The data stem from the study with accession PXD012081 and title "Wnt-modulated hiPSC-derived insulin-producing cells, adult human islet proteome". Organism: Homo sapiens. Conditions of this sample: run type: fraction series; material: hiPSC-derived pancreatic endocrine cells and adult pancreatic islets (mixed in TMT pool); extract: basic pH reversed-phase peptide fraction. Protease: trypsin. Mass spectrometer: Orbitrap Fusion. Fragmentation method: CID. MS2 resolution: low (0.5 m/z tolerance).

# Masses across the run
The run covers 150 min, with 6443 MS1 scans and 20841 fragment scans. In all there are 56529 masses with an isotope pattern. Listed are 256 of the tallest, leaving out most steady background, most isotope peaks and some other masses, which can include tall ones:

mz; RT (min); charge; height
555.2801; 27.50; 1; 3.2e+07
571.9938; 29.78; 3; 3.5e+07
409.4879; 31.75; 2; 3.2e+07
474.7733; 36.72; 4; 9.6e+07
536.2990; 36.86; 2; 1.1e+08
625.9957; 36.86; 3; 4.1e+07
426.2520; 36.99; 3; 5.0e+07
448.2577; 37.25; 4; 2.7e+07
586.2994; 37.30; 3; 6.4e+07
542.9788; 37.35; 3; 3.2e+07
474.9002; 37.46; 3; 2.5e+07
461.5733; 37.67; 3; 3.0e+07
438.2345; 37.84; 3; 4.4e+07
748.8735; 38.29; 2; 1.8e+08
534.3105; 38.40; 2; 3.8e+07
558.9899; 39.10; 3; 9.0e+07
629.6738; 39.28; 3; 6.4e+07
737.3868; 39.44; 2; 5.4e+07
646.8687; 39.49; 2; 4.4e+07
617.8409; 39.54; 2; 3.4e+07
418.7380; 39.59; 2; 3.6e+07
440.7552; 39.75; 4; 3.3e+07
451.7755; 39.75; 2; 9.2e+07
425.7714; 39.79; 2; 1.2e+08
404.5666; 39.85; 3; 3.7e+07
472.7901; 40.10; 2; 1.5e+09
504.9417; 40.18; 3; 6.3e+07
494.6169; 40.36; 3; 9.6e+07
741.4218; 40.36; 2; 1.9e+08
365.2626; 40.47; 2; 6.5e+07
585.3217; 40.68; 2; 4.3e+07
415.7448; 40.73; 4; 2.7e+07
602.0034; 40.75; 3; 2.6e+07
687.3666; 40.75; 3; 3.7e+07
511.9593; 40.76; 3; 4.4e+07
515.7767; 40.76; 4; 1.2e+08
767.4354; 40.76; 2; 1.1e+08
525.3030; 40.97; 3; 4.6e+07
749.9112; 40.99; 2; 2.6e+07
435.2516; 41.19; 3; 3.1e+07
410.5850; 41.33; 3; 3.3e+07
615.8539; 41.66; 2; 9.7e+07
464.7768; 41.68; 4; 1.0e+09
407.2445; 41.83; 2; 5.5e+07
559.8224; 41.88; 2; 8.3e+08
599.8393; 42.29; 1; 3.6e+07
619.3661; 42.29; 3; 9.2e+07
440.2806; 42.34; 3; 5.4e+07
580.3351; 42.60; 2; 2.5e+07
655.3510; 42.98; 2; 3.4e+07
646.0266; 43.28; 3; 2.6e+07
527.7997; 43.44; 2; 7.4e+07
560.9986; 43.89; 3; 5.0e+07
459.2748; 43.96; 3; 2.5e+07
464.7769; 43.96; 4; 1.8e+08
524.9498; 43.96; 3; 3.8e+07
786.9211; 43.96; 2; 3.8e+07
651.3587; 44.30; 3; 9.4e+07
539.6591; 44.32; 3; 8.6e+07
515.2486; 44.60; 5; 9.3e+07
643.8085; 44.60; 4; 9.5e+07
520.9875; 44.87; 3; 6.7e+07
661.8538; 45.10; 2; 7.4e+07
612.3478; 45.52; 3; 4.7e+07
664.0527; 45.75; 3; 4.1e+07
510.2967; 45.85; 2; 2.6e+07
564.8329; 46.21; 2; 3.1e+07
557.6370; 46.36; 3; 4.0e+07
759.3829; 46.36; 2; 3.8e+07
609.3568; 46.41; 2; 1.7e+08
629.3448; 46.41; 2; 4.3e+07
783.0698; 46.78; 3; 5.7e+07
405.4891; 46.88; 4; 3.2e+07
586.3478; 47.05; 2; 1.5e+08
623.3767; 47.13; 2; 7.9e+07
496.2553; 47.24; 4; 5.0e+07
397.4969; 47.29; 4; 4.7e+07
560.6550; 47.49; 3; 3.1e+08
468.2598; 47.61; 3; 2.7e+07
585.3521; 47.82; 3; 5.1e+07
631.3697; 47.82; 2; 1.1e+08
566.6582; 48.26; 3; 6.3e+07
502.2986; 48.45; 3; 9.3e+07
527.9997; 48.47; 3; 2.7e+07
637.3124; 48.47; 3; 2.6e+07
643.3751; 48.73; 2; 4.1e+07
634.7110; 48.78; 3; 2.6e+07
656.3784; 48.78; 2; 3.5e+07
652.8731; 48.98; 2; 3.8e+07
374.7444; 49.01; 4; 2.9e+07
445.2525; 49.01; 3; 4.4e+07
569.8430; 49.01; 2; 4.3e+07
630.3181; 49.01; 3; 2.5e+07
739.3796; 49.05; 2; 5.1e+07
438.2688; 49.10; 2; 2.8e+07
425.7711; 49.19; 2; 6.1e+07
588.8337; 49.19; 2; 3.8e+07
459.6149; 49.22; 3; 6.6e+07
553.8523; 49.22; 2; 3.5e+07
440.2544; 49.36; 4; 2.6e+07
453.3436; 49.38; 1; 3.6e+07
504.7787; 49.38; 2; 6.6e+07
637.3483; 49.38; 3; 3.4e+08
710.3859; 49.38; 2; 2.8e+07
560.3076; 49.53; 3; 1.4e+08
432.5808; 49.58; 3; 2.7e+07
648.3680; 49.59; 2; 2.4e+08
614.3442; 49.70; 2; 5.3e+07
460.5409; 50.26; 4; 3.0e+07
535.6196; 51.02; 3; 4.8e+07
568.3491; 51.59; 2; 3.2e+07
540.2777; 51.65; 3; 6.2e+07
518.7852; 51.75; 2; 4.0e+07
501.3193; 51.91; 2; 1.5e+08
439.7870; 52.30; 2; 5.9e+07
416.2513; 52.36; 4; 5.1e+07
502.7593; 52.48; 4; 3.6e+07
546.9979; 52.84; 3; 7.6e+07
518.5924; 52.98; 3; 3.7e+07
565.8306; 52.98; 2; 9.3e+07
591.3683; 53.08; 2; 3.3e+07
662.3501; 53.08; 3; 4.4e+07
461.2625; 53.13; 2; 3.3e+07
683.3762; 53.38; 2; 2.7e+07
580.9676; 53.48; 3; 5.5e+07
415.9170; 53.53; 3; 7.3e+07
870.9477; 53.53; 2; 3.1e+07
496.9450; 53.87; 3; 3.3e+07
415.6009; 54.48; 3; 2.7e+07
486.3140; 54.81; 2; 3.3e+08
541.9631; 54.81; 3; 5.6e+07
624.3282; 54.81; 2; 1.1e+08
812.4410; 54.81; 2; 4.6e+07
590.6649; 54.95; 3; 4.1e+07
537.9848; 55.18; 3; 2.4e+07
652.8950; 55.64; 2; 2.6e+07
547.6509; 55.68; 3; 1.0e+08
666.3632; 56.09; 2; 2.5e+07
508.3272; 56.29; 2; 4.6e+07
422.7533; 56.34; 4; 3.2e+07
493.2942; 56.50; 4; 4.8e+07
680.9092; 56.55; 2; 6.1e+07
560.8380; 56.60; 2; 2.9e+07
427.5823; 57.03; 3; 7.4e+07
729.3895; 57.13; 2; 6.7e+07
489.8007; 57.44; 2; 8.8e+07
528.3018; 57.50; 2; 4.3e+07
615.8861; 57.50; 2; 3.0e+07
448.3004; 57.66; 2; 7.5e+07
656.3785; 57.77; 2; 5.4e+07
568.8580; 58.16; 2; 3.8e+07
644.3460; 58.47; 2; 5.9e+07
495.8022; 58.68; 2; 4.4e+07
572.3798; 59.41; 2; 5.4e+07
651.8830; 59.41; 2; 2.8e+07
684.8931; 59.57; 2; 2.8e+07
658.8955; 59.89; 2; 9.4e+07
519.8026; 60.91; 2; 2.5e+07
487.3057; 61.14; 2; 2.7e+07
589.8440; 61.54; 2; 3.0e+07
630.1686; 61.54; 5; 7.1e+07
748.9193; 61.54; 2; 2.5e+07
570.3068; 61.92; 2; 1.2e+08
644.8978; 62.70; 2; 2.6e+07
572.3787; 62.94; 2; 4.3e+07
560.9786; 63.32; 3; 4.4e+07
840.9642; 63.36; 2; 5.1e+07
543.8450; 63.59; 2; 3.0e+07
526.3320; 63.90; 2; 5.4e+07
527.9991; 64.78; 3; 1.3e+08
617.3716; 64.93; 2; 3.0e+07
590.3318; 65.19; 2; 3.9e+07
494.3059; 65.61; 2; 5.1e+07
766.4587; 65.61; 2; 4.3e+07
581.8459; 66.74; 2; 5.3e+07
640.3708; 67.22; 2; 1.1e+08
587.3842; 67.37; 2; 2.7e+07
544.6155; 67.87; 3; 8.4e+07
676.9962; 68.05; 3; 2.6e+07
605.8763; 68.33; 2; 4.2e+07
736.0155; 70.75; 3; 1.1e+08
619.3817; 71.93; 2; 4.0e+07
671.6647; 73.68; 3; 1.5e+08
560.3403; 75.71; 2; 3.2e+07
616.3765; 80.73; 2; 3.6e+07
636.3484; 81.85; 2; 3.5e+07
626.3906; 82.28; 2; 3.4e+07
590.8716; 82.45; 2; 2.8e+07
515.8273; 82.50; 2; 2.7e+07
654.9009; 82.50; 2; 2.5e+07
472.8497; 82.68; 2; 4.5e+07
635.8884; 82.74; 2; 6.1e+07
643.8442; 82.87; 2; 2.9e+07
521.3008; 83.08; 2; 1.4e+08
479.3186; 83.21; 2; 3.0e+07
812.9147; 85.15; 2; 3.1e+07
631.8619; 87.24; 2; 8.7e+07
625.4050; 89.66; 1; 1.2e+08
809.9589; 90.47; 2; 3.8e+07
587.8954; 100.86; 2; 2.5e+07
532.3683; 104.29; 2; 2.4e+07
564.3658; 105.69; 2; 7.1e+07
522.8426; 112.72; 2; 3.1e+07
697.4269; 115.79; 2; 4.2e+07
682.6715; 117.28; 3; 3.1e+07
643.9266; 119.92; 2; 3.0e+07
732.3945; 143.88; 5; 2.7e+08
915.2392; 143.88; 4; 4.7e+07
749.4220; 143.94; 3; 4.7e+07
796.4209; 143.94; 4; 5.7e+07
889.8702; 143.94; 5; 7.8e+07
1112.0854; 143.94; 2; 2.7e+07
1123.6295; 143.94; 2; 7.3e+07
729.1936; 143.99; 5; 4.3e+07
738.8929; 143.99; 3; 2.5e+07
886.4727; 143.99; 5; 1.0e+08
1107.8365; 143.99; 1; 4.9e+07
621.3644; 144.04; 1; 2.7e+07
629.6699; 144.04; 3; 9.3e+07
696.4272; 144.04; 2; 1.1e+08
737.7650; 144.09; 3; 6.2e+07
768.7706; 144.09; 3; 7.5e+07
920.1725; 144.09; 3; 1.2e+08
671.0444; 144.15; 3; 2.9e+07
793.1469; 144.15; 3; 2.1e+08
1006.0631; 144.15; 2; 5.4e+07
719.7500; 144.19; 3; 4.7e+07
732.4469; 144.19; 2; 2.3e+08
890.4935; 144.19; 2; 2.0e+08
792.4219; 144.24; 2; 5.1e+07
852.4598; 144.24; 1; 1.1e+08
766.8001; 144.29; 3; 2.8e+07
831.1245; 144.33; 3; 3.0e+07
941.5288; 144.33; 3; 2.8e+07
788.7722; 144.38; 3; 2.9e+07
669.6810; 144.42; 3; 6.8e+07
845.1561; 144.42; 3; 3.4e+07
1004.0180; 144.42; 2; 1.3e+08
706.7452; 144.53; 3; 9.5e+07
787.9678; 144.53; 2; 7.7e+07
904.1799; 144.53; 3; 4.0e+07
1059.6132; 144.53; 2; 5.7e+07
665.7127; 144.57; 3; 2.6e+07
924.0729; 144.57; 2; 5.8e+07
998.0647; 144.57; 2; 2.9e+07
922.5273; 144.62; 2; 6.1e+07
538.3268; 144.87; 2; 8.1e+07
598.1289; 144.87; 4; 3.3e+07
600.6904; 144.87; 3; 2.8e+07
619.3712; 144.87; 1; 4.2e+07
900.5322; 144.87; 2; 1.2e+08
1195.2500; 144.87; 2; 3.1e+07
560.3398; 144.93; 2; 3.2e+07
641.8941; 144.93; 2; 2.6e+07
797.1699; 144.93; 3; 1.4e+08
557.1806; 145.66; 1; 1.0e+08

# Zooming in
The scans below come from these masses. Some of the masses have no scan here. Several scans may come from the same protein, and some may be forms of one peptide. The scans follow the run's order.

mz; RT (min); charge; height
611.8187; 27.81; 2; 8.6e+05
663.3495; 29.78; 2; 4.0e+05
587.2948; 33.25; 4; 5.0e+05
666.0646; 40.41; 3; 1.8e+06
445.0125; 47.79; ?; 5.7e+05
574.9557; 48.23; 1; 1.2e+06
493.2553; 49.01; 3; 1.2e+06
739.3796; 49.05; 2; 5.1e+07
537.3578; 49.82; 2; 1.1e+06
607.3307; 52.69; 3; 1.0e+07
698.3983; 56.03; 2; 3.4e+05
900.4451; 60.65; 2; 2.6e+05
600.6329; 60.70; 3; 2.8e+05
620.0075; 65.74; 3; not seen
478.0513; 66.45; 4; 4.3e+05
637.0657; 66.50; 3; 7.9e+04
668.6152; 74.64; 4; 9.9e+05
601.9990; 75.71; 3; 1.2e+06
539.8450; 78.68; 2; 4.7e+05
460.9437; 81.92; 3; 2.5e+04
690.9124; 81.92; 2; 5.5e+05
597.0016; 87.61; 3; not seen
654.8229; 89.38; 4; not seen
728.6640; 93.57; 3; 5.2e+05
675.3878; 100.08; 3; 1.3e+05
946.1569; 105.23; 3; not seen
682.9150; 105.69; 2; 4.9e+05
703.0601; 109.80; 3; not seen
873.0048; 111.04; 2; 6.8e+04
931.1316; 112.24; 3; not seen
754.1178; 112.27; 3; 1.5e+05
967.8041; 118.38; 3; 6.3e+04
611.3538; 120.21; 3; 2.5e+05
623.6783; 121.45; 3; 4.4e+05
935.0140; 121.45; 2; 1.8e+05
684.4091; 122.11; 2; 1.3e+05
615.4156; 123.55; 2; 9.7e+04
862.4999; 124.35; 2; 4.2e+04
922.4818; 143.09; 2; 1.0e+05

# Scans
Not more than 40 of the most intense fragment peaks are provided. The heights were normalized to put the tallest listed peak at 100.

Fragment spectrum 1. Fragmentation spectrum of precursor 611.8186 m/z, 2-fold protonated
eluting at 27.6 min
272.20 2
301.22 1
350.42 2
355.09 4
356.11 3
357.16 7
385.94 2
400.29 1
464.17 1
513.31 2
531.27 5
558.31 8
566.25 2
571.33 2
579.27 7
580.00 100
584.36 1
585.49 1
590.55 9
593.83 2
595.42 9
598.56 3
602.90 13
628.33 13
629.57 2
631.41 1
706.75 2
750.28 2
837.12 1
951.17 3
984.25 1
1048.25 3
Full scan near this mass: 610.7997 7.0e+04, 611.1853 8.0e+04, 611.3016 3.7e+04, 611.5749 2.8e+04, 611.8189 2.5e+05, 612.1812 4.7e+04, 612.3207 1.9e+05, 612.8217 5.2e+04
First choice: (tmt)-AVIDGM(ox)TDR, probability 99%
Labelled peaks: 595.42 y5, 628.33 b4, 1048.25 b8, 602.90 precursor-H2O++

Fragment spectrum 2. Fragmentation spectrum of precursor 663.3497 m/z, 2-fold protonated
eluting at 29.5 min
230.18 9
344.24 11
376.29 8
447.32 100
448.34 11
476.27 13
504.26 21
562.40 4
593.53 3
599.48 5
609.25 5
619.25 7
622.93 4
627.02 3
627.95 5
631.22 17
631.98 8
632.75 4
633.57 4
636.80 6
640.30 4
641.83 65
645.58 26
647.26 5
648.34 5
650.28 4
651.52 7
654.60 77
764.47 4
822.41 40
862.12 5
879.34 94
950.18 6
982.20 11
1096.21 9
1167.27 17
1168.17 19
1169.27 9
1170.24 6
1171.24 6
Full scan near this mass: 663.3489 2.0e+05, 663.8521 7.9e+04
First choice: (tmt)-NC(cam)PYDAK(tmt), probability 98%
Labelled peaks: 376.29 y1 +K(tmt), 447.32 y2 +A, 562.40 y3 +D, 822.41 y5 +PY, 344.24 b1 +(tmt)-N, 504.26 b2 +C(cam), 764.47 b4 +PY, 879.34 b5 +D, 476.27 a2, 654.60 precursor-H2O++, 448.34 y2 iso1

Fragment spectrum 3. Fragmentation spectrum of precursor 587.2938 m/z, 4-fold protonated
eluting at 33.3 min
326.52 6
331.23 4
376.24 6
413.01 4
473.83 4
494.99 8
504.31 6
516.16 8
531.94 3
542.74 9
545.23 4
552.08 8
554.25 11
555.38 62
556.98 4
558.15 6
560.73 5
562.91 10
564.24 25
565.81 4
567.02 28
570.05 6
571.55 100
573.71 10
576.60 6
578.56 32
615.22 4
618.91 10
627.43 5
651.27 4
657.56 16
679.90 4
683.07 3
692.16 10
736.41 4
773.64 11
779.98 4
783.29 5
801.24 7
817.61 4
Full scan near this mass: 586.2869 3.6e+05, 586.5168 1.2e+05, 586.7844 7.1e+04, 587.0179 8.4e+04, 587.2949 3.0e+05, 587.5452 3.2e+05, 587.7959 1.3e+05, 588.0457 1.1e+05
First choice: (tmt)-TPNDGSYEQHISHM(ox)QK(tmt), probability 99%
Labelled peaks: 376.24 y1 +K(tmt), 504.31 y2 +Q, 651.27 y3 +M(ox), 494.99 y6++ +ISH, 627.43 y8++ +QH, 692.16 y9++ +E, 773.64 y10++ +Y, 516.16 y10+++, 564.24 y12+++ +GS, 331.23 b1 +(tmt)-T, 801.24 b6, 679.90 b10++, 736.41 b11++ +I, 779.98 b12++ +S, 657.56 b4 or b15+++

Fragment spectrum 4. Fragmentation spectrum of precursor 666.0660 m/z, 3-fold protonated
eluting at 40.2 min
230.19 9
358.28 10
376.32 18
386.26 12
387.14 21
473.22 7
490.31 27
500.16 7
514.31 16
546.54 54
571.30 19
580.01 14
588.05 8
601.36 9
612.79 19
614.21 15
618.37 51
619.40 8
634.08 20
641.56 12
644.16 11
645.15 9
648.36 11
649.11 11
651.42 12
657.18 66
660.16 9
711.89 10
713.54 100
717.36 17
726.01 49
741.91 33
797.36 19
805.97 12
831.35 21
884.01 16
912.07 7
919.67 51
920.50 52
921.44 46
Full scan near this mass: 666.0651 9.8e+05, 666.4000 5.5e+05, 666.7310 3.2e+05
First choice: (tmt)-GVQGPP(ox)GPTGK(tmt)P(ox)GK(tmt), probability 55%; or (tmt)-GVQGP(ox)PGPTGK(tmt)P(ox)GK(tmt), probability 20%; or other, probability 25%
The site of the modification is ambiguous.
Labelled peaks, taking the likeliest candidate: 376.32 y1 +K(tmt), 546.54 y3 +P(ox)G, 580.01 y7++, 387.14 y7+++, 713.54 y10++ +PP(ox)G, 741.91 y11++ +G, 805.97 y12++ +Q, 386.26 b2 +(tmt)-GV, 514.31 b3 +Q, 571.30 b4 +G, 726.01 b11++, 651.42 b5-NH3, 358.28 a2 or y1-H2O, 660.16 precursor-H2O+++

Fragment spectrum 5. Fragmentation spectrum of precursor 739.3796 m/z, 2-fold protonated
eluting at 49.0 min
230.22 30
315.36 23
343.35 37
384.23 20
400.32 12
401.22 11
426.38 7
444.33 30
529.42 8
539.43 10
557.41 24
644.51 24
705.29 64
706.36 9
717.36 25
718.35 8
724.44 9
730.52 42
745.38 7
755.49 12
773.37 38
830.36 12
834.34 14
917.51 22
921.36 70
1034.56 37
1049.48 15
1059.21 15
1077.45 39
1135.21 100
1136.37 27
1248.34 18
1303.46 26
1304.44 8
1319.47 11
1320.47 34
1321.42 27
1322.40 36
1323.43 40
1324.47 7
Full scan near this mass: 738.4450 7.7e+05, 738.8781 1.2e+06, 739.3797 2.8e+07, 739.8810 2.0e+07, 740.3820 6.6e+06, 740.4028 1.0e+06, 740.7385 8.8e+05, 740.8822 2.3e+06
First choice: (tmt)-ITISEGSC(cam)PER, probability 99%
Labelled peaks: 705.29 y6, 834.34 y7 +E, 921.36 y8 +S, 1034.56 y9 +I, 1135.21 y10 +T, 343.35 b1 +(tmt)-I, 444.33 b2 +T, 557.41 b3 +I, 644.51 b4 +S, 773.37 b5 +E, 830.36 b6 +G, 917.51 b7 +S, 1077.45 b8 +C(cam), 1303.46 b10 +PE, 384.23 y3-NH3, 426.38 b2-H2O, 539.43 b3-H2O, 755.49 b5-H2O, 315.36 a1, 529.42 a3, 745.38 a5, 1049.48 a8, 730.52 precursor-H2O++, 706.36 y6 iso1, 1136.37 y10 iso1, 1304.44 b10 iso1

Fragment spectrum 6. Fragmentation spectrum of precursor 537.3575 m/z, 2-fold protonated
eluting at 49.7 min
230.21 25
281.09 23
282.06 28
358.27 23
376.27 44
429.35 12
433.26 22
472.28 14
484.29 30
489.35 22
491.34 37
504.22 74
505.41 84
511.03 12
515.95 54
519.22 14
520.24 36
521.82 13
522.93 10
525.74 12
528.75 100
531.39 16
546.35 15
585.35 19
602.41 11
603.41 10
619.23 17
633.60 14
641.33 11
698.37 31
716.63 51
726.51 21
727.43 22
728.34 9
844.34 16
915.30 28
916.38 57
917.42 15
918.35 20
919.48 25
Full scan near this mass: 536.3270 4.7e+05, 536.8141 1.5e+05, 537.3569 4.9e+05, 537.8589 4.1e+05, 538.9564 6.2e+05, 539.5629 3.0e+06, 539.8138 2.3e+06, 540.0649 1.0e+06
First choice: no confident match

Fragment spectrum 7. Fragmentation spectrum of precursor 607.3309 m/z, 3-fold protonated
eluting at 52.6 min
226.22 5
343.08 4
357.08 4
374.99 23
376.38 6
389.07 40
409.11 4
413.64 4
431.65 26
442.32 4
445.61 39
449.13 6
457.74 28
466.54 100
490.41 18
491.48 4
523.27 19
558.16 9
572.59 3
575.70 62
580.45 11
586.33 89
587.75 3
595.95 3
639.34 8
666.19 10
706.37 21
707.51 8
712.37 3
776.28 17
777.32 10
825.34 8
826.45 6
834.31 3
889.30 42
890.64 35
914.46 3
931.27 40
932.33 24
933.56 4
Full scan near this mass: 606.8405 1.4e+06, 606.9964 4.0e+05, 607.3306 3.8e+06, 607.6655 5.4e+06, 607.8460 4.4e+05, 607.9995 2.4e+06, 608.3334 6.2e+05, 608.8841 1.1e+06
First choice: (tmt)-VYM(ox)HLPQTDNK(tmt), probability 99%
Labelled peaks: 376.38 y1 +K(tmt), 490.41 y2 +N, 706.37 y4 +TD, 834.31 y5 +Q, 931.27 y6 +P, 466.54 y6++, 523.27 y7++ +L, 639.34 b3 +(tmt)-VYM(ox), 776.28 b4 +H, 389.07 b4++, 889.30 b5 +L, 445.61 b5++, 558.16 b7++ +PQ, 666.19 b9++ +TD, 914.46 y6-NH3, 457.74 y6-NH3++ or y6-H2O++, 491.48 y2 iso1, 707.51 y4 iso1, 777.32 b4 iso1, 932.33 y6 iso1

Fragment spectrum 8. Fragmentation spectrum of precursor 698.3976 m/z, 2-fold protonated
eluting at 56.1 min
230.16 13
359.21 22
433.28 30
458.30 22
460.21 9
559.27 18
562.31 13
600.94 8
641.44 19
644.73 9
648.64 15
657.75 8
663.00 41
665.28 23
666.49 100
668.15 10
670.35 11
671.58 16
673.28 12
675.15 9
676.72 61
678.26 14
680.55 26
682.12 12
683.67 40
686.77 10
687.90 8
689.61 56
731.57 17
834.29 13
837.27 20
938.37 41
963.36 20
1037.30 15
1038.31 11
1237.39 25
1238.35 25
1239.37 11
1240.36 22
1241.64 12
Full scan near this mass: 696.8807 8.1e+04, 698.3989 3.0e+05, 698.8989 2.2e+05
First choice: (tmt)-EVTFQEGK(tmt), probability 99%
Labelled peaks: 433.28 y2 +GK(tmt), 562.31 y3 +E, 837.27 y5 +FQ, 938.37 y6 +T, 1037.30 y7 +V, 359.21 b1 +(tmt)-E, 458.30 b2 +V, 559.27 b3 +T, 834.29 b5 +FQ, 963.36 b6 +E, 673.28 y4-NH3, 689.61 precursor-H2O++, 1038.31 y7 iso1

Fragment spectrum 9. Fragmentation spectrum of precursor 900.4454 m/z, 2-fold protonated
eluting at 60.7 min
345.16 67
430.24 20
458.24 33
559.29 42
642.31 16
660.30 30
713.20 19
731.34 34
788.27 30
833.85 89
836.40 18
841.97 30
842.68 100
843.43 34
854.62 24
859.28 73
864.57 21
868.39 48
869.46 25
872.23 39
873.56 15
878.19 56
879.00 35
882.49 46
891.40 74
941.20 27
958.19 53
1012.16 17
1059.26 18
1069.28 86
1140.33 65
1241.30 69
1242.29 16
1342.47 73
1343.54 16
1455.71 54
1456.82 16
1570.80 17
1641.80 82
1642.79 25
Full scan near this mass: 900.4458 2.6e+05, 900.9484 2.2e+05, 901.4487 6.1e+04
First choice: (tmt)-DLTTAGAVTQC(cam)YRD, probability 99%
Labelled peaks: 841.97 y6, 941.20 y7 +V, 1012.16 y8 +A, 1069.28 y9 +G, 1140.33 y10 +A, 1241.30 y11 +T, 1342.47 y12 +T, 1455.71 y13 +L, 345.16 b1 +(tmt)-D, 458.24 b2 +L, 559.29 b3 +T, 660.30 b4 +T, 731.34 b5 +A, 788.27 b6 +G, 859.28 b7 +A, 958.19 b8 +V, 1059.26 b9 +T, 833.85 b13++, 642.31 b4-H2O, 713.20 b5-H2O, 430.24 a2, 891.40 precursor-H2O++, 1242.29 y11 iso1, 1343.54 y12 iso1, 1456.82 y13 iso1

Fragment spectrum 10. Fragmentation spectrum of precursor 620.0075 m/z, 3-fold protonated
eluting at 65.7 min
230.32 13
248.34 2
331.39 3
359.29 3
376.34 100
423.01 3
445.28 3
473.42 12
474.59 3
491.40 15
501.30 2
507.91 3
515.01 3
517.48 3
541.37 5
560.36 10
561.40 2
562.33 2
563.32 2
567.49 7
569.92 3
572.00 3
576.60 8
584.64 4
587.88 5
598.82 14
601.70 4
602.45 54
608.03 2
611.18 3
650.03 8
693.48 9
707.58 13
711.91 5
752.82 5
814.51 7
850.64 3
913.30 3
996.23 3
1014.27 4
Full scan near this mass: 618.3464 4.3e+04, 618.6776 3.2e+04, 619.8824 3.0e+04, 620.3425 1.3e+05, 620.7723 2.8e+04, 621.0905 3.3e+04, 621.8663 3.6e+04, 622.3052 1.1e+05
First choice: (tmt)-SEAPAEVTHFSPK(tmt), probability 99%
Labelled peaks: 376.34 y1 +K(tmt), 473.42 y2 +P, 560.36 y3 +S, 707.58 y4 +F, 423.01 y5++ +H, 517.48 b3 +(tmt)-SEA, 814.51 b6 +PAE, 507.91 b8++ +VT, 576.60 b9++ +H, 650.03 b10++ +F, 693.48 b11++ +S, 359.29 y1-NH3, 474.59 y2 iso1, 561.40 y3 iso1

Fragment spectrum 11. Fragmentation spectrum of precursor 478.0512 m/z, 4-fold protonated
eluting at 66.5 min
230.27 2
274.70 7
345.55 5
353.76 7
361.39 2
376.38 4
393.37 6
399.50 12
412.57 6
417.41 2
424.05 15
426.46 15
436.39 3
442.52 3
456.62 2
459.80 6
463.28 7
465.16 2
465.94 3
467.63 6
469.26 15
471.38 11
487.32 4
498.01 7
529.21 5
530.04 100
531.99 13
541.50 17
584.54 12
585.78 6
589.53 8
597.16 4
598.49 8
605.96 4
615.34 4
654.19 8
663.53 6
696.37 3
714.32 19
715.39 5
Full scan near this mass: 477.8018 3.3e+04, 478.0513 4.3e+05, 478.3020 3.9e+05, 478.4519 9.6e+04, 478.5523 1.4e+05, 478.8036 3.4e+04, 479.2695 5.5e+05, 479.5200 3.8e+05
First choice: (tmt)-ANISVHPDK(tmt)LK(tmt), probability 95%
Labelled peaks: 376.38 y1 +K(tmt), 424.05 y3++ +K(tmt)L, 530.04 y5++ +PD, 598.49 y6++ +H, 399.50 y6+++, 615.34 b4, 714.32 b5 +V, 426.46 b6++ +H, 471.38 y2-H2O, 589.53 y6-H2O++, 715.39 b5 iso1

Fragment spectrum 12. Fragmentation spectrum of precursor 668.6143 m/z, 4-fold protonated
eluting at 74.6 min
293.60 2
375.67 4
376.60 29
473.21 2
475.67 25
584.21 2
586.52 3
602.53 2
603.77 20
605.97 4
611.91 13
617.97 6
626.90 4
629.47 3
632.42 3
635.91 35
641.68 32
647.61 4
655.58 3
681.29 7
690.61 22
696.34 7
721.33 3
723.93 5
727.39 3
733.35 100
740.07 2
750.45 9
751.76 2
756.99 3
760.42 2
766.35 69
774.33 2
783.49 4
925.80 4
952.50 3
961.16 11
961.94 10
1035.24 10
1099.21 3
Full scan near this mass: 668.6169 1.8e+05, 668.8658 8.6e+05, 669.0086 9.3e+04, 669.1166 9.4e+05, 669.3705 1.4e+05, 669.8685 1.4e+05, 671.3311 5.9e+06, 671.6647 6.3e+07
First choice: (tmt)-YVHK(tmt)DETM(ox)SPSTAFQVK(tmt), probability 99%
Labelled peaks: 376.60 y1 +K(tmt), 475.67 y2 +V, 603.77 y3 +Q, 750.45 y4 +F, 629.47 b3 +(tmt)-YVH, 740.07 b8++, 641.68 b13+++, 1035.24 b14++ +F, 690.61 b14+++, 733.35 b15+++ +Q, 766.35 b16+++ +V

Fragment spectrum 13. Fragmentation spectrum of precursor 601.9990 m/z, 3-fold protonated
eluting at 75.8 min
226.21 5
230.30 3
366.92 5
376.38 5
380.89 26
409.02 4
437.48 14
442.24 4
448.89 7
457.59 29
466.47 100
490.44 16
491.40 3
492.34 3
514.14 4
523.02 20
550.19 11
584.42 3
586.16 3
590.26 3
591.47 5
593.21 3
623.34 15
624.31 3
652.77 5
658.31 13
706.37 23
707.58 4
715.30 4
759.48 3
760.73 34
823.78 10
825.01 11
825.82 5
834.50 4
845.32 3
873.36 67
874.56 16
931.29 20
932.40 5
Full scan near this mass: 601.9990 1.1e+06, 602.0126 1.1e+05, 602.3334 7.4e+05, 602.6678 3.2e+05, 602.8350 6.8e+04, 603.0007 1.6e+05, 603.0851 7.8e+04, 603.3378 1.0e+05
Relative to scan 7, this peptide measures about 16.00 Da lighter. The peaks in common include scan 7's y1, y2, y4, y5, y6, y6++ and y7++. Moved by the same mass, divided by the ion's charge: that scan's b3 to 623.34, b4 to 760.73, b4++ to 380.89, b5 to 873.36, b5++ to 437.48.
First choice: (tmt)-VYMHLPQTDNK(tmt), probability 99%
Labelled peaks: 376.38 y1 +K(tmt), 490.44 y2 +N, 706.37 y4 +TD, 834.50 y5 +Q, 931.29 y6 +P, 466.47 y6++, 523.02 y7++ +L, 492.34 b2 +(tmt)-VY, 623.34 b3 +M, 760.73 b4 +H, 380.89 b4++, 873.36 b5 +L, 437.48 b5++, 550.19 b7++ +PQ, 658.31 b9++ +TD, 457.59 y6-H2O++ or y6-NH3++, 491.40 y2 iso1, 624.31 b3 iso1, 932.40 y6 iso1

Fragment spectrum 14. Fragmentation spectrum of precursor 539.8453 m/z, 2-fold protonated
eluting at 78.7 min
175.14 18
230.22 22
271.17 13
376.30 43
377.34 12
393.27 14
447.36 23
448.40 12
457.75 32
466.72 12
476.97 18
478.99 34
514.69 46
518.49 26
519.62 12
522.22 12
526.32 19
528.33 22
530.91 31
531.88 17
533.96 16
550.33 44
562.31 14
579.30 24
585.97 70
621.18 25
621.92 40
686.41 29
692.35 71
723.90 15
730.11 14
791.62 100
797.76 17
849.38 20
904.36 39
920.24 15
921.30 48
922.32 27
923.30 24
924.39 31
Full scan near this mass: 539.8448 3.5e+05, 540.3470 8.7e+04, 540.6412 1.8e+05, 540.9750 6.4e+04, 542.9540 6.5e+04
First choice: (tmt)-YSVIVIR, probability 50%; or (tmt)-YSVLVIR, probability 50%
These differ only by I and L, which have the same mass.
Labelled peaks, taking the likeliest candidate: 175.14 y1 +R, 686.41 y6, 393.27 b1 +(tmt)-Y, 579.30 b3 +SV, 692.35 b4 +I, 271.17 y2-NH3, 562.31 b3-NH3, 530.91 precursor-H2O++

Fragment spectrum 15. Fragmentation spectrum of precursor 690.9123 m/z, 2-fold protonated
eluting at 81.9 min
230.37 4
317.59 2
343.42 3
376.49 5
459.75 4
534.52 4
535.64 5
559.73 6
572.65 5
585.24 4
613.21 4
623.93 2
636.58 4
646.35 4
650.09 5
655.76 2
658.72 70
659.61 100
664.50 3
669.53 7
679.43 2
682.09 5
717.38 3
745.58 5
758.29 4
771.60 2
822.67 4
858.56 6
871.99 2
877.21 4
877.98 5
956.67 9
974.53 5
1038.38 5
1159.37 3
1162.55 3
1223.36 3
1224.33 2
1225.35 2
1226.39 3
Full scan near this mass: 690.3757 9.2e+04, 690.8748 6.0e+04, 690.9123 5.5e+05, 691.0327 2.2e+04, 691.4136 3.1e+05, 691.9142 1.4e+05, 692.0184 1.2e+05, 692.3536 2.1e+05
First choice: (tmt)-LSESVLM(ox)K(tmt), probability 90%
Labelled peaks: 376.49 y1 +K(tmt), 636.58 y3 +LM(ox), 822.67 y5 +SV, 343.42 b1 +(tmt)-L, 646.35 b4 +SES, 745.58 b5 +V, 858.56 b6 +L, 682.09 precursor-H2O++

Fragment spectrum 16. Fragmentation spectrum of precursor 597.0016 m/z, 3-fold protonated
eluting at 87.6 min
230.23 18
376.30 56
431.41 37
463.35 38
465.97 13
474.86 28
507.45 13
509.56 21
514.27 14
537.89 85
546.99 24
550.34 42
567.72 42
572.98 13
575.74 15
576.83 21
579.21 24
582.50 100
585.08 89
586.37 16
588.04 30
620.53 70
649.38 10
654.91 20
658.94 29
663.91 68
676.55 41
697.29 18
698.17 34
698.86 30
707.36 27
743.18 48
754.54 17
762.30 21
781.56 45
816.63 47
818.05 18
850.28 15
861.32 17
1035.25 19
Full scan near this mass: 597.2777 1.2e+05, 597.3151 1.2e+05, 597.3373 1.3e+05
First choice: (tmt)-GQAYIVSSGFSSK(tmt), probability 99%
Labelled peaks: 376.30 y1 +K(tmt), 463.35 y2 +S, 550.34 y3 +S, 697.29 y4 +F, 754.54 y5 +G, 514.27 y8++ +VSS, 649.38 b4, 762.30 b5 +I, 861.32 b6 +V, 431.41 b6++, 474.86 b7++ +S, 546.99 b9++ +SG, 620.53 b10++ +F, 663.91 b11++ +S, 707.36 b12++ +S, 465.97 b7-H2O++, 509.56 b8-H2O++, 537.89 b9-H2O++, 654.91 b11-H2O++

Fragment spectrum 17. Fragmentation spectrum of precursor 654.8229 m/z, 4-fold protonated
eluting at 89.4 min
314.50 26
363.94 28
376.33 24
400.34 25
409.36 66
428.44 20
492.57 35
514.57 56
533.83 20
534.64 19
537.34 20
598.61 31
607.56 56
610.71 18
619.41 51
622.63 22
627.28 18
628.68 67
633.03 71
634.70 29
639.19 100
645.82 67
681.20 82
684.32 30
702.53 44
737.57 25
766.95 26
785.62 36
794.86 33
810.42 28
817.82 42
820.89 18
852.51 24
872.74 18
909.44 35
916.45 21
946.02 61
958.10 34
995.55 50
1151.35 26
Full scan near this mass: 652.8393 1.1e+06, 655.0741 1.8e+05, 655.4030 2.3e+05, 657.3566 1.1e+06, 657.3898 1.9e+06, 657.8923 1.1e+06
First choice: (tmt)-M(ox)HIVEQTEFIDDQTFQPHR, probability 99%
Labelled peaks: 409.36 y3 +PHR, 537.34 y4 +Q, 684.32 y5 +F, 785.62 y6 +T, 702.53 y11++, 766.95 y12++ +E, 817.82 y13++ +T, 946.02 y15++ +EQ, 995.55 y16++ +V, 514.57 b2 +(tmt)-M(ox)H, 627.28 b3 +I, 314.50 b3++, 363.94 b4++ +V, 428.44 b5++ +E, 492.57 b6++ +Q, 607.56 b8++ +TE, 681.20 b9++ +F, 737.57 b10++ +I, 794.86 b11++ +D, 852.51 b12++ +D, 916.45 b13++ +Q, 872.74 y14-H2O++

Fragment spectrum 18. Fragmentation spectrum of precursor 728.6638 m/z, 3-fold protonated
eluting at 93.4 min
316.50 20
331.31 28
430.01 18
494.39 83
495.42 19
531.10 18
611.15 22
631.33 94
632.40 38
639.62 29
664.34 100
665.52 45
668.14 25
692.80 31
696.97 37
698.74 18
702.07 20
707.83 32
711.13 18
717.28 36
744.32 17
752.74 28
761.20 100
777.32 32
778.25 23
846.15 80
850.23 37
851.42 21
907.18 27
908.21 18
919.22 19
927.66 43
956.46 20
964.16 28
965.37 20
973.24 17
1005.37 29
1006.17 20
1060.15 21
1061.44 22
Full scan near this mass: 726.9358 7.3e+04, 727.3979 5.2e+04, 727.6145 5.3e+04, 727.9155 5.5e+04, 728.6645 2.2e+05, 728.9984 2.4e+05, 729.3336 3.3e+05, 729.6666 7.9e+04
First choice: (tmt)-GDFDWGGC(cam)SDNIHYGVR, probability 99%
Labelled peaks: 331.31 y3 +GVR, 494.39 y4 +Y, 631.33 y5 +H, 744.32 y6 +I, 430.01 y7++ +N, 531.10 y9++ +SD, 611.15 y10++ +C(cam), 639.62 y11++ +G, 668.14 y12++ +G, 761.20 y13++ +W, 664.34 b4, 850.23 b5 +W, 777.32 b12++, 846.15 b13++ +H, 927.66 b14++ +Y, 1005.37 b16++ +GV, 495.42 y4 iso1, 632.40 y5 iso1, 665.52 b4 iso1, 851.42 b5 iso1

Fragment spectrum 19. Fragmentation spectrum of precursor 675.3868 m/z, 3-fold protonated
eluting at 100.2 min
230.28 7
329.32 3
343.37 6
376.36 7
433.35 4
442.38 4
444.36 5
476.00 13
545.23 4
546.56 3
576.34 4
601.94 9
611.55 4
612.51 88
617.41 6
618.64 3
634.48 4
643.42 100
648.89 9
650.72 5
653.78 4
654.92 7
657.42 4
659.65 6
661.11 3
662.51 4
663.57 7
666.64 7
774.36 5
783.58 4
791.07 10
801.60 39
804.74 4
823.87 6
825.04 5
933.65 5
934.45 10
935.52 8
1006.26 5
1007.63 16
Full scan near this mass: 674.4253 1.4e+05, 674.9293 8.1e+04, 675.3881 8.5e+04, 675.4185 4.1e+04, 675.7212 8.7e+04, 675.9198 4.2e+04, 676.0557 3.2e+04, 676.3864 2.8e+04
First choice: (tmt)-VDFC(cam)K(tmt)DPSAIGK(tmt), probability 99%
Labelled peaks: 376.36 y1 +K(tmt), 433.35 y2 +G, 546.56 y3 +I, 617.41 y4 +A, 801.60 y6 +PS, 791.07 y10++, 329.32 b1 +(tmt)-V, 444.36 b2 +D, 612.51 b6++, 661.11 b7++ +P, 783.58 y6-H2O

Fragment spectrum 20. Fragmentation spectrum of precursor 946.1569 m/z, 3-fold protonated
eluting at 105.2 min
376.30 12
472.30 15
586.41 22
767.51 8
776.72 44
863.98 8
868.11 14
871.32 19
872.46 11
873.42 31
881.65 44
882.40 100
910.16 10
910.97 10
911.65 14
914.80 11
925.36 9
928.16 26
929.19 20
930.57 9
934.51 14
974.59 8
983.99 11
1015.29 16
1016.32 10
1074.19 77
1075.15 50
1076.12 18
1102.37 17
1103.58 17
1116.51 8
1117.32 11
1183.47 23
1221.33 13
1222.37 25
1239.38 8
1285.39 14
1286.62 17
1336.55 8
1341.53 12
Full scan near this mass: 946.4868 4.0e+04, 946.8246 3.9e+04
First choice: (tmt)-EIPFNEDPNPNTHSSGPSTPLK(tmt), probability 99%
Labelled peaks: 376.30 y1 +K(tmt), 871.32 y6, 928.16 y7 +G, 1015.29 y8 +S, 1102.37 y9 +S, 776.72 y13++, 882.40 y15++ +PN, 1183.47 y20++, 1074.19 b7, 1285.39 b9 +PN, 868.11 b13++, 911.65 b14++ +S, 586.41 y3 or b8++, 1239.38 y10 or y21++, 872.46 y6 iso1, 1016.32 y8 iso1, 1075.15 b7 iso1

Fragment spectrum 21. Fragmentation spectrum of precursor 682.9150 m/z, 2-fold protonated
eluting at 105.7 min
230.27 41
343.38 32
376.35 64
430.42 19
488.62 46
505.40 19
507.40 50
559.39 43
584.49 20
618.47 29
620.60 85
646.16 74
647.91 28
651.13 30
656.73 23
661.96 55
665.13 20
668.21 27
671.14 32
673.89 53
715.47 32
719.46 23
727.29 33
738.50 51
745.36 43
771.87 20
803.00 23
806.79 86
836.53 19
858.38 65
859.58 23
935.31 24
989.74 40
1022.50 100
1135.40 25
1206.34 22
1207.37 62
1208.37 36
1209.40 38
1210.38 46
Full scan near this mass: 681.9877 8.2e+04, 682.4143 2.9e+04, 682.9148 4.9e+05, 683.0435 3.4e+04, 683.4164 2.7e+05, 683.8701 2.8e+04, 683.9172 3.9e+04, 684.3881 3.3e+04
Against scan 15, this peptide measures about 15.99 Da lighter. Recurring here: that scan's b1, b5 and y1. Moved by the same mass: that scan's y3 to 620.60, y5 to 806.79.
First choice: (tmt)-LSESVLMK(tmt), probability 99%
Labelled peaks: 376.35 y1 +K(tmt), 507.40 y2 +M, 620.60 y3 +L, 719.46 y4 +V, 806.79 y5 +S, 1022.50 y7 +SE, 343.38 b1 +(tmt)-L, 430.42 b2 +S, 559.39 b3 +E, 745.36 b5 +SV, 989.74 b7 +LM, 618.47 a4, 673.89 precursor-H2O++

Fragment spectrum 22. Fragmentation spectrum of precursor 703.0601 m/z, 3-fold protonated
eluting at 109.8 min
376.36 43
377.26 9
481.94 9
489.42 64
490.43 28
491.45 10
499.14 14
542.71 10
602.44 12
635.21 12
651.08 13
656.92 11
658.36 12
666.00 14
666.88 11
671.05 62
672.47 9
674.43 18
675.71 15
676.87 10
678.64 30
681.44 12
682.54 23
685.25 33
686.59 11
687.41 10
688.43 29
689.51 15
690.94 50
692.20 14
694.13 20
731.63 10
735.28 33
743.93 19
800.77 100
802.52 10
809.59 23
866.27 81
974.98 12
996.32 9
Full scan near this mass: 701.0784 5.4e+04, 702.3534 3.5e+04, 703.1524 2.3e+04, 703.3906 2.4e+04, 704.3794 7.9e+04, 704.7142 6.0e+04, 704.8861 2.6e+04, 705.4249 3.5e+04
First choice: (tmt)-LSNNPQLSC(cam)SSSLIK(tmt) as its M+1 isotope, probability 99%
Labelled peaks: 376.36 y1 +K(tmt), 489.42 y2 +I, 602.44 y3 +L, 658.36 b4, 499.14 b7++ +PQL, 542.71 b8++ +S, 666.00 b10++ +C(cam)S, 809.59 b13++ +SSL, 866.27 b14++ +I, 672.47 y4-NH3, 656.92 b10-H2O++, 743.93 b12-H2O++, 800.77 b13-H2O++, 377.26 y1 iso1, 490.43 y2 iso1

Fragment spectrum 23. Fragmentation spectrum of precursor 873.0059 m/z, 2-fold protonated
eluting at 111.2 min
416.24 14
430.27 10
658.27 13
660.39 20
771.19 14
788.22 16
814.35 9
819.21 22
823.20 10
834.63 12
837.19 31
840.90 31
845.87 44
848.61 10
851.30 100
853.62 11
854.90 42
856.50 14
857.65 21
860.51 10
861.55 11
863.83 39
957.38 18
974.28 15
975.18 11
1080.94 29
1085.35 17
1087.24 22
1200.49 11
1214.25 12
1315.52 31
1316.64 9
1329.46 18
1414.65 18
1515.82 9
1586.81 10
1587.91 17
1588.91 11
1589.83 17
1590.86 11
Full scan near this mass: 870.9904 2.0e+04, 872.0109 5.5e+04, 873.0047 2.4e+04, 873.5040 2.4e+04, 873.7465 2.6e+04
First choice: (tmt)-TVTEQSVIIEQLR, probability 99%
Labelled peaks: 416.24 y3 +QLR, 658.27 y5 +IE, 957.38 y8 +SVI, 1085.35 y9 +Q, 1214.25 y10 +E, 1315.52 y11 +T, 1414.65 y12 +V, 430.27 b2 +(tmt)-TV, 660.39 b4 +TE, 788.22 b5 +Q, 974.28 b7 +SV, 1087.24 b8 +I, 1200.49 b9 +I, 1329.46 b10 +E, 771.19 y6 or b5-NH3, 863.83 precursor-H2O++, 975.18 b7 iso1, 1316.64 y11 iso1

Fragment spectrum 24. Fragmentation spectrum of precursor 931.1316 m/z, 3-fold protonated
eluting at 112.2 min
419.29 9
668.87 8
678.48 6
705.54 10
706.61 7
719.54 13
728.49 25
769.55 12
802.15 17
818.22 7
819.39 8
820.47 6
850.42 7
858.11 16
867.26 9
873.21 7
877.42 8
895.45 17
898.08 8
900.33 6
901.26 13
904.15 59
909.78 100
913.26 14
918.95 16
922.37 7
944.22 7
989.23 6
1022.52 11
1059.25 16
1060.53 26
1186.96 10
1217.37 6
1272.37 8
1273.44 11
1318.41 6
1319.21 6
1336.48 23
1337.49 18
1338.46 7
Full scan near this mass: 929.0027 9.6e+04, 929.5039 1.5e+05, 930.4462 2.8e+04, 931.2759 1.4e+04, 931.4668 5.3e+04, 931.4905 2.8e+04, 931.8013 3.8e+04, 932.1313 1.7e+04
First choice: (tmt)-ESIGSLQN(deam)GTHTPSTAM(ox)ETAIPFR, probability 70%; or other, probability 30%
Labelled peaks: 419.29 y3 +PFR, 1336.48 y12, 668.87 y12++, 867.26 y16++, 944.22 b7, 1059.25 b8 +N(deam), 728.49 b12++, 1186.96 b21++, 719.54 y13++ or b12-H2O++, 1337.49 y12 iso1

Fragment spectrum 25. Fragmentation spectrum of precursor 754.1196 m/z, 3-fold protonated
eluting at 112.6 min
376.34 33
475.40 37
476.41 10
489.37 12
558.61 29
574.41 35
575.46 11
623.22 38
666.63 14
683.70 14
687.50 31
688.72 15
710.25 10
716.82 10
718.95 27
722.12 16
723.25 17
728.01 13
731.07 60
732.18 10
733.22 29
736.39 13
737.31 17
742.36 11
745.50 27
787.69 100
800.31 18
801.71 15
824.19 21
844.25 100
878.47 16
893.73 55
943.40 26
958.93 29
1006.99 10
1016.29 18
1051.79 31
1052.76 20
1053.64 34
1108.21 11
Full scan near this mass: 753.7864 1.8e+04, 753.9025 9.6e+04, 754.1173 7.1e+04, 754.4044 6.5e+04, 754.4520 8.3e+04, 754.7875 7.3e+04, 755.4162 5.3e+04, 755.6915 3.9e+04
First choice: (tmt)-DGQK(tmt)VEESELLVVK(tmt), probability 99%
Labelled peaks: 376.34 y1 +K(tmt), 475.40 y2 +V, 574.41 y3 +V, 687.50 y4 +L, 958.93 y13++, 558.61 b6++, 623.22 b7++ +E, 666.63 b8++ +S, 731.07 b9++ +E, 787.69 b10++ +L, 844.25 b11++ +L, 893.73 b12++ +V, 943.40 b13++ +V, 722.12 b9-H2O++, 476.41 y2 iso1, 575.46 y3 iso1

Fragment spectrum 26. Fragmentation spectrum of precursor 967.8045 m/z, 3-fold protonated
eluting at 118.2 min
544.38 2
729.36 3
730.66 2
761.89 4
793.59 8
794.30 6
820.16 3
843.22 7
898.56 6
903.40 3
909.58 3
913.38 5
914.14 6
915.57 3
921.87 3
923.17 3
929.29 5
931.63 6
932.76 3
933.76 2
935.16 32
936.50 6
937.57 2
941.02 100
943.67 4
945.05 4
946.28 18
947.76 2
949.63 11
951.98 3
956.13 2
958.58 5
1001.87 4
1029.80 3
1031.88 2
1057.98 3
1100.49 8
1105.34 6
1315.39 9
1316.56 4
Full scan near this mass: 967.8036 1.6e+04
First choice: (tmt)-EAYHLPM(ox)PMAAEPLPSSSVSGEEAR, probability 50%; or (tmt)-EAYHLPMPM(ox)AAEPLPSSSVSGEEAR, probability 35%
The site of the modification is ambiguous.
Labelled peaks, taking the likeliest candidate: 1105.34 y11, 1029.80 y20++, 843.22 b5, 1315.39 y13 or b9

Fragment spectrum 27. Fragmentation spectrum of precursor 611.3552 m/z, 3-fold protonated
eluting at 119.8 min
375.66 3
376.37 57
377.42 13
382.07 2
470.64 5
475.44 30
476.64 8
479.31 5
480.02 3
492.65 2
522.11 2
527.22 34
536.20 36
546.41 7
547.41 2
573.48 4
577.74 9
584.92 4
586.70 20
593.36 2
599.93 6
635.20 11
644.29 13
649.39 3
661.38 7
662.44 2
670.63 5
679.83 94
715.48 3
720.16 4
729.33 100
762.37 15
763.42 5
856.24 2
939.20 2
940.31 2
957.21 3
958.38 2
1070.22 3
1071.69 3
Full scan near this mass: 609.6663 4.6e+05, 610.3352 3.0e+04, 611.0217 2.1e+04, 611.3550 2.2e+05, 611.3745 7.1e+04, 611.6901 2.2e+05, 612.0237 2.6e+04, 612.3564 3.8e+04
First choice: (tmt)-LTEPADTITDAVK(tmt), probability 99%
Labelled peaks: 376.37 y1 +K(tmt), 475.44 y2 +V, 661.38 y4 +DA, 762.37 y5 +T, 573.48 b3 +(tmt)-LTE, 479.31 b7++, 536.20 b8++ +I, 586.70 b9++ +T, 679.83 b11++ +DA, 729.33 b12++ +V, 527.22 b8-H2O++, 635.20 b10-H2O++, 644.29 b10++ or y4-NH3, 377.42 y1 iso1, 662.44 y4 iso1, 763.42 y5 iso1

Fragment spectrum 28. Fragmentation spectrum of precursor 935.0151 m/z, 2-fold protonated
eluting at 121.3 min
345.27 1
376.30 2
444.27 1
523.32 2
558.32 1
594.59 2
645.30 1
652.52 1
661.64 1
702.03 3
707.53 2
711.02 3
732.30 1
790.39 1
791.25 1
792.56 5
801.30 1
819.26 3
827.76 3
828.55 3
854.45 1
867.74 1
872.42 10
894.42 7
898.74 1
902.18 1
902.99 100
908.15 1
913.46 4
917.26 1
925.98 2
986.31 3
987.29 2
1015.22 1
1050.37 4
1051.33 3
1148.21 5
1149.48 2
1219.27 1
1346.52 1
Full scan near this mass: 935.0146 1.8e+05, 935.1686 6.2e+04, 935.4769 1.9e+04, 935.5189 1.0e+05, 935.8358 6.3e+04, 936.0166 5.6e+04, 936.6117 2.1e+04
First choice: (tmt)-DVNSSSPVM(ox)LAFK(tmt), probability 90%
Labelled peaks: 523.32 y2 +FK(tmt), 819.26 b6

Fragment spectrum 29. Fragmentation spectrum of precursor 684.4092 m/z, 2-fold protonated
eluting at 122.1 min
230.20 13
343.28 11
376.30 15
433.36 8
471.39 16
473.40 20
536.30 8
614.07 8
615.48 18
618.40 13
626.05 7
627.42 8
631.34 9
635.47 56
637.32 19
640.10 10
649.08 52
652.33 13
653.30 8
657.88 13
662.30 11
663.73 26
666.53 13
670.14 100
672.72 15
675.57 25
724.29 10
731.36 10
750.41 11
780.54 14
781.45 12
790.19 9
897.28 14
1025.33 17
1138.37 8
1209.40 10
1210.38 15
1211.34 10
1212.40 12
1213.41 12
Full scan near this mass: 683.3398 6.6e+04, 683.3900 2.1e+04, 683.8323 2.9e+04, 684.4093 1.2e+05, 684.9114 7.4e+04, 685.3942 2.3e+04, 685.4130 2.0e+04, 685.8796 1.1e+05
First choice: (tmt)-LQFLTC(cam)K(tmt), probability 99%
Labelled peaks: 376.30 y1 +K(tmt), 536.30 y2 +C(cam), 637.32 y3 +T, 750.41 y4 +L, 343.28 b1 +(tmt)-L, 471.39 b2 +Q, 618.40 b3 +F, 731.36 b4 +L, 675.57 precursor-H2O++

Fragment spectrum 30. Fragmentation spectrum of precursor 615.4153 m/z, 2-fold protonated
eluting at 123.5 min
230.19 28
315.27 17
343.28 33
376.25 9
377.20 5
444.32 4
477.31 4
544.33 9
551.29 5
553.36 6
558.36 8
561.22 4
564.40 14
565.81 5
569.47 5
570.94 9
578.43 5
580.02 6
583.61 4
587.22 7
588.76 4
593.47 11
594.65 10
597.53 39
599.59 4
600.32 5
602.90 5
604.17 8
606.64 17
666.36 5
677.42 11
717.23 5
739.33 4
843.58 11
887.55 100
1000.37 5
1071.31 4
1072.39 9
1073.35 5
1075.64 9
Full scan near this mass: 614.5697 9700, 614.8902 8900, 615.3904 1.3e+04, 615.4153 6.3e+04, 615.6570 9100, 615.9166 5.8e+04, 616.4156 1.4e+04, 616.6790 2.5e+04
First choice: (tmt)-LPILSTK(tmt), probability 98%
Labelled peaks: 376.25 y1 +K(tmt), 477.31 y2 +T, 564.40 y3 +S, 677.42 y4 +L, 887.55 y6 +PI, 444.32 y6++, 343.28 b1 +(tmt)-L, 553.36 b3 +PI, 666.36 b4 +L, 315.27 a1, 606.64 precursor-H2O++

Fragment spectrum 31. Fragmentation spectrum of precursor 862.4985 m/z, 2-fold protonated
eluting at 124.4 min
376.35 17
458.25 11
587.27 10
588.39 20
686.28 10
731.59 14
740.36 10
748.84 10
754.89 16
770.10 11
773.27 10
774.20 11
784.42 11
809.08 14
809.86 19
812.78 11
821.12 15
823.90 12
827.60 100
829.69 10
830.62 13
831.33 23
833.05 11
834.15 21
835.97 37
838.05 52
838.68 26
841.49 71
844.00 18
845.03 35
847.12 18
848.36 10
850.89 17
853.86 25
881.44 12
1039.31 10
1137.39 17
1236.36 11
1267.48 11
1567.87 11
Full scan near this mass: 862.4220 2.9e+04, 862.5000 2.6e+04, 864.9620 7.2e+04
First choice: (tmt)-Q(deam)VVESAYEVIK(tmt), probability 80%; or other, probability 20%
Labelled peaks: 376.35 y1 +K(tmt), 588.39 y3 +VI, 458.25 b2 +(tmt)-Q(deam)V, 686.28 b4 +VE, 773.27 b5 +S

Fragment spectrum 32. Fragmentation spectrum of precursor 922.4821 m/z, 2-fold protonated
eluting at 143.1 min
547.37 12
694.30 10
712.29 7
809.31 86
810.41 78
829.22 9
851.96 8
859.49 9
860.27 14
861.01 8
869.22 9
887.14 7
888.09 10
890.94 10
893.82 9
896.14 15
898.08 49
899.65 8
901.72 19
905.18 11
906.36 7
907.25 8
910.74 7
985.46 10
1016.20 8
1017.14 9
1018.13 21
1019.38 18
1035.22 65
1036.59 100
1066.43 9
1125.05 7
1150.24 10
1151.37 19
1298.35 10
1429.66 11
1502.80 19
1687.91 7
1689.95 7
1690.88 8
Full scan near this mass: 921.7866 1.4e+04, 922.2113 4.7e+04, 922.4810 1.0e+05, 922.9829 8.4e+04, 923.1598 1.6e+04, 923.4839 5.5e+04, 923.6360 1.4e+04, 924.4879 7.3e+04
First choice: (tmt)-IGFFN(deam)QQYAEQLR, probability 30%; or other, probability 70%
Labelled peaks: 907.25 y7, 1035.22 y8 +Q, 1150.24 y9 +N(deam), 547.37 b3 +(tmt)-IGF, 694.30 b4 +F, 809.31 b5 +N(deam)

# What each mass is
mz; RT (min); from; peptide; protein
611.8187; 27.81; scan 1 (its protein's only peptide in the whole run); (tmt)-AVIDGM(ox)TDR; TTC27 (rests on one peptide)
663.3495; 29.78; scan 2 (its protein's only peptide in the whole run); (tmt)-NC(cam)PYDAK(tmt); ZC3HAV1 (rests on one peptide)
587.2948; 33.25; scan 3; (tmt)-TPNDGSYEQHISHM(ox)QK(tmt); C2CD5
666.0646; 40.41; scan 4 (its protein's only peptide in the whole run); (tmt)-GVQGPP(ox)GPTGK(tmt)P(ox)GK(tmt) (uncertain); COL11A1, if the peptide is right (rests on one peptide)
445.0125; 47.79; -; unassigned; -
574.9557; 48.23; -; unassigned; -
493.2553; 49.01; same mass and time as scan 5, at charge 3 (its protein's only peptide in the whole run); (tmt)-ITISEGSC(cam)PER; PCBP4 (rests on one peptide)
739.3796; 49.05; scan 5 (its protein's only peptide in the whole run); (tmt)-ITISEGSC(cam)PER; PCBP4 (rests on one peptide)
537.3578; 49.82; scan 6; unassigned; -
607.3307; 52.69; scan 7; (tmt)-VYM(ox)HLPQTDNK(tmt); POLR2A
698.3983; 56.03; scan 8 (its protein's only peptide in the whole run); (tmt)-EVTFQEGK(tmt); RAB17 (rests on one peptide)
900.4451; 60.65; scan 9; (tmt)-DLTTAGAVTQC(cam)YRD; RPL18A
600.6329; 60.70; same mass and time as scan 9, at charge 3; (tmt)-DLTTAGAVTQC(cam)YRD; RPL18A
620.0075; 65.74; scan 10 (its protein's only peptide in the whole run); (tmt)-SEAPAEVTHFSPK(tmt); TTC33 (rests on one peptide)
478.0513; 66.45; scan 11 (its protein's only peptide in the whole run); (tmt)-ANISVHPDK(tmt)LK(tmt); GTF3C5 (rests on one peptide)
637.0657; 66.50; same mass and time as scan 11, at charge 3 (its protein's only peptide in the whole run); (tmt)-ANISVHPDK(tmt)LK(tmt); GTF3C5 (rests on one peptide)
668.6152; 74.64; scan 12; (tmt)-YVHK(tmt)DETM(ox)SPSTAFQVK(tmt); CNTN1
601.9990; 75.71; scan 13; (tmt)-VYMHLPQTDNK(tmt); POLR2A
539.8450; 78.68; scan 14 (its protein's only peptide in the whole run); (tmt)-YSVIVIR (I or L uncertain); SLCO1B7 (or a close relative) (rests on one peptide)
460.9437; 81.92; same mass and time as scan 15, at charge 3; (tmt)-LSESVLM(ox)K(tmt); BRSK1 (or a close relative)
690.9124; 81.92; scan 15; (tmt)-LSESVLM(ox)K(tmt); BRSK1 (or a close relative)
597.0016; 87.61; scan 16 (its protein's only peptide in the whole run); (tmt)-GQAYIVSSGFSSK(tmt); THAP12 (rests on one peptide)
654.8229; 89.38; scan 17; (tmt)-M(ox)HIVEQTEFIDDQTFQPHR; ARHGAP35
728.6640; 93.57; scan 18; (tmt)-GDFDWGGC(cam)SDNIHYGVR; WNT2B
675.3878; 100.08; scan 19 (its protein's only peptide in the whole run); (tmt)-VDFC(cam)K(tmt)DPSAIGK(tmt); CASP6 (rests on one peptide)
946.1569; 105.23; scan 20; (tmt)-EIPFNEDPNPNTHSSGPSTPLK(tmt); C2CD5
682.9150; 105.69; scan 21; (tmt)-LSESVLMK(tmt); BRSK1 (or a close relative)
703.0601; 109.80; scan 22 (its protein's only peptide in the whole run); (tmt)-LSNNPQLSC(cam)SSSLIK(tmt) as its M+1 isotope; UBN2 (rests on one peptide)
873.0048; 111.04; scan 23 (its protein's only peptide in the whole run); (tmt)-TVTEQSVIIEQLR; SCLT1 (rests on one peptide)
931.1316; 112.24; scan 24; (tmt)-ESIGSLQN(deam)GTHTPSTAM(ox)ETAIPFR (uncertain); MTPAP, if the peptide is right
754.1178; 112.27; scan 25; (tmt)-DGQK(tmt)VEESELLVVK(tmt); OBSL1
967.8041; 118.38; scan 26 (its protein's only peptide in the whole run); (tmt)-EAYHLPM(ox)PMAAEPLPSSSVSGEEAR (site uncertain); SETD1A (rests on one peptide)
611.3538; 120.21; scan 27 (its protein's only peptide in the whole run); (tmt)-LTEPADTITDAVK(tmt); KLK1 (rests on one peptide)
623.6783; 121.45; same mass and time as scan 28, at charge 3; (tmt)-DVNSSSPVM(ox)LAFK(tmt); TSNAX
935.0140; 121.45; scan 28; (tmt)-DVNSSSPVM(ox)LAFK(tmt); TSNAX
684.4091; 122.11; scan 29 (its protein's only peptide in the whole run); (tmt)-LQFLTC(cam)K(tmt); ZNF280D (rests on one peptide)
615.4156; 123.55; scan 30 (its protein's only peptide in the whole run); (tmt)-LPILSTK(tmt); MAP4 (rests on one peptide)
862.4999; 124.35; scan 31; (tmt)-Q(deam)VVESAYEVIK(tmt) (uncertain); LDHA, if the peptide is right
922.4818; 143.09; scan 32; (tmt)-IGFFN(deam)QQYAEQLR (only a guess); ABCF1, if the peptide is right

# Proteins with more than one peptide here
- Scans 3 and 20: 2 peptides of C2 domain-containing protein 5 (C2CD5, Q86YS7). These scans cover residues 267-288 and 601-616 of its 1000 residues.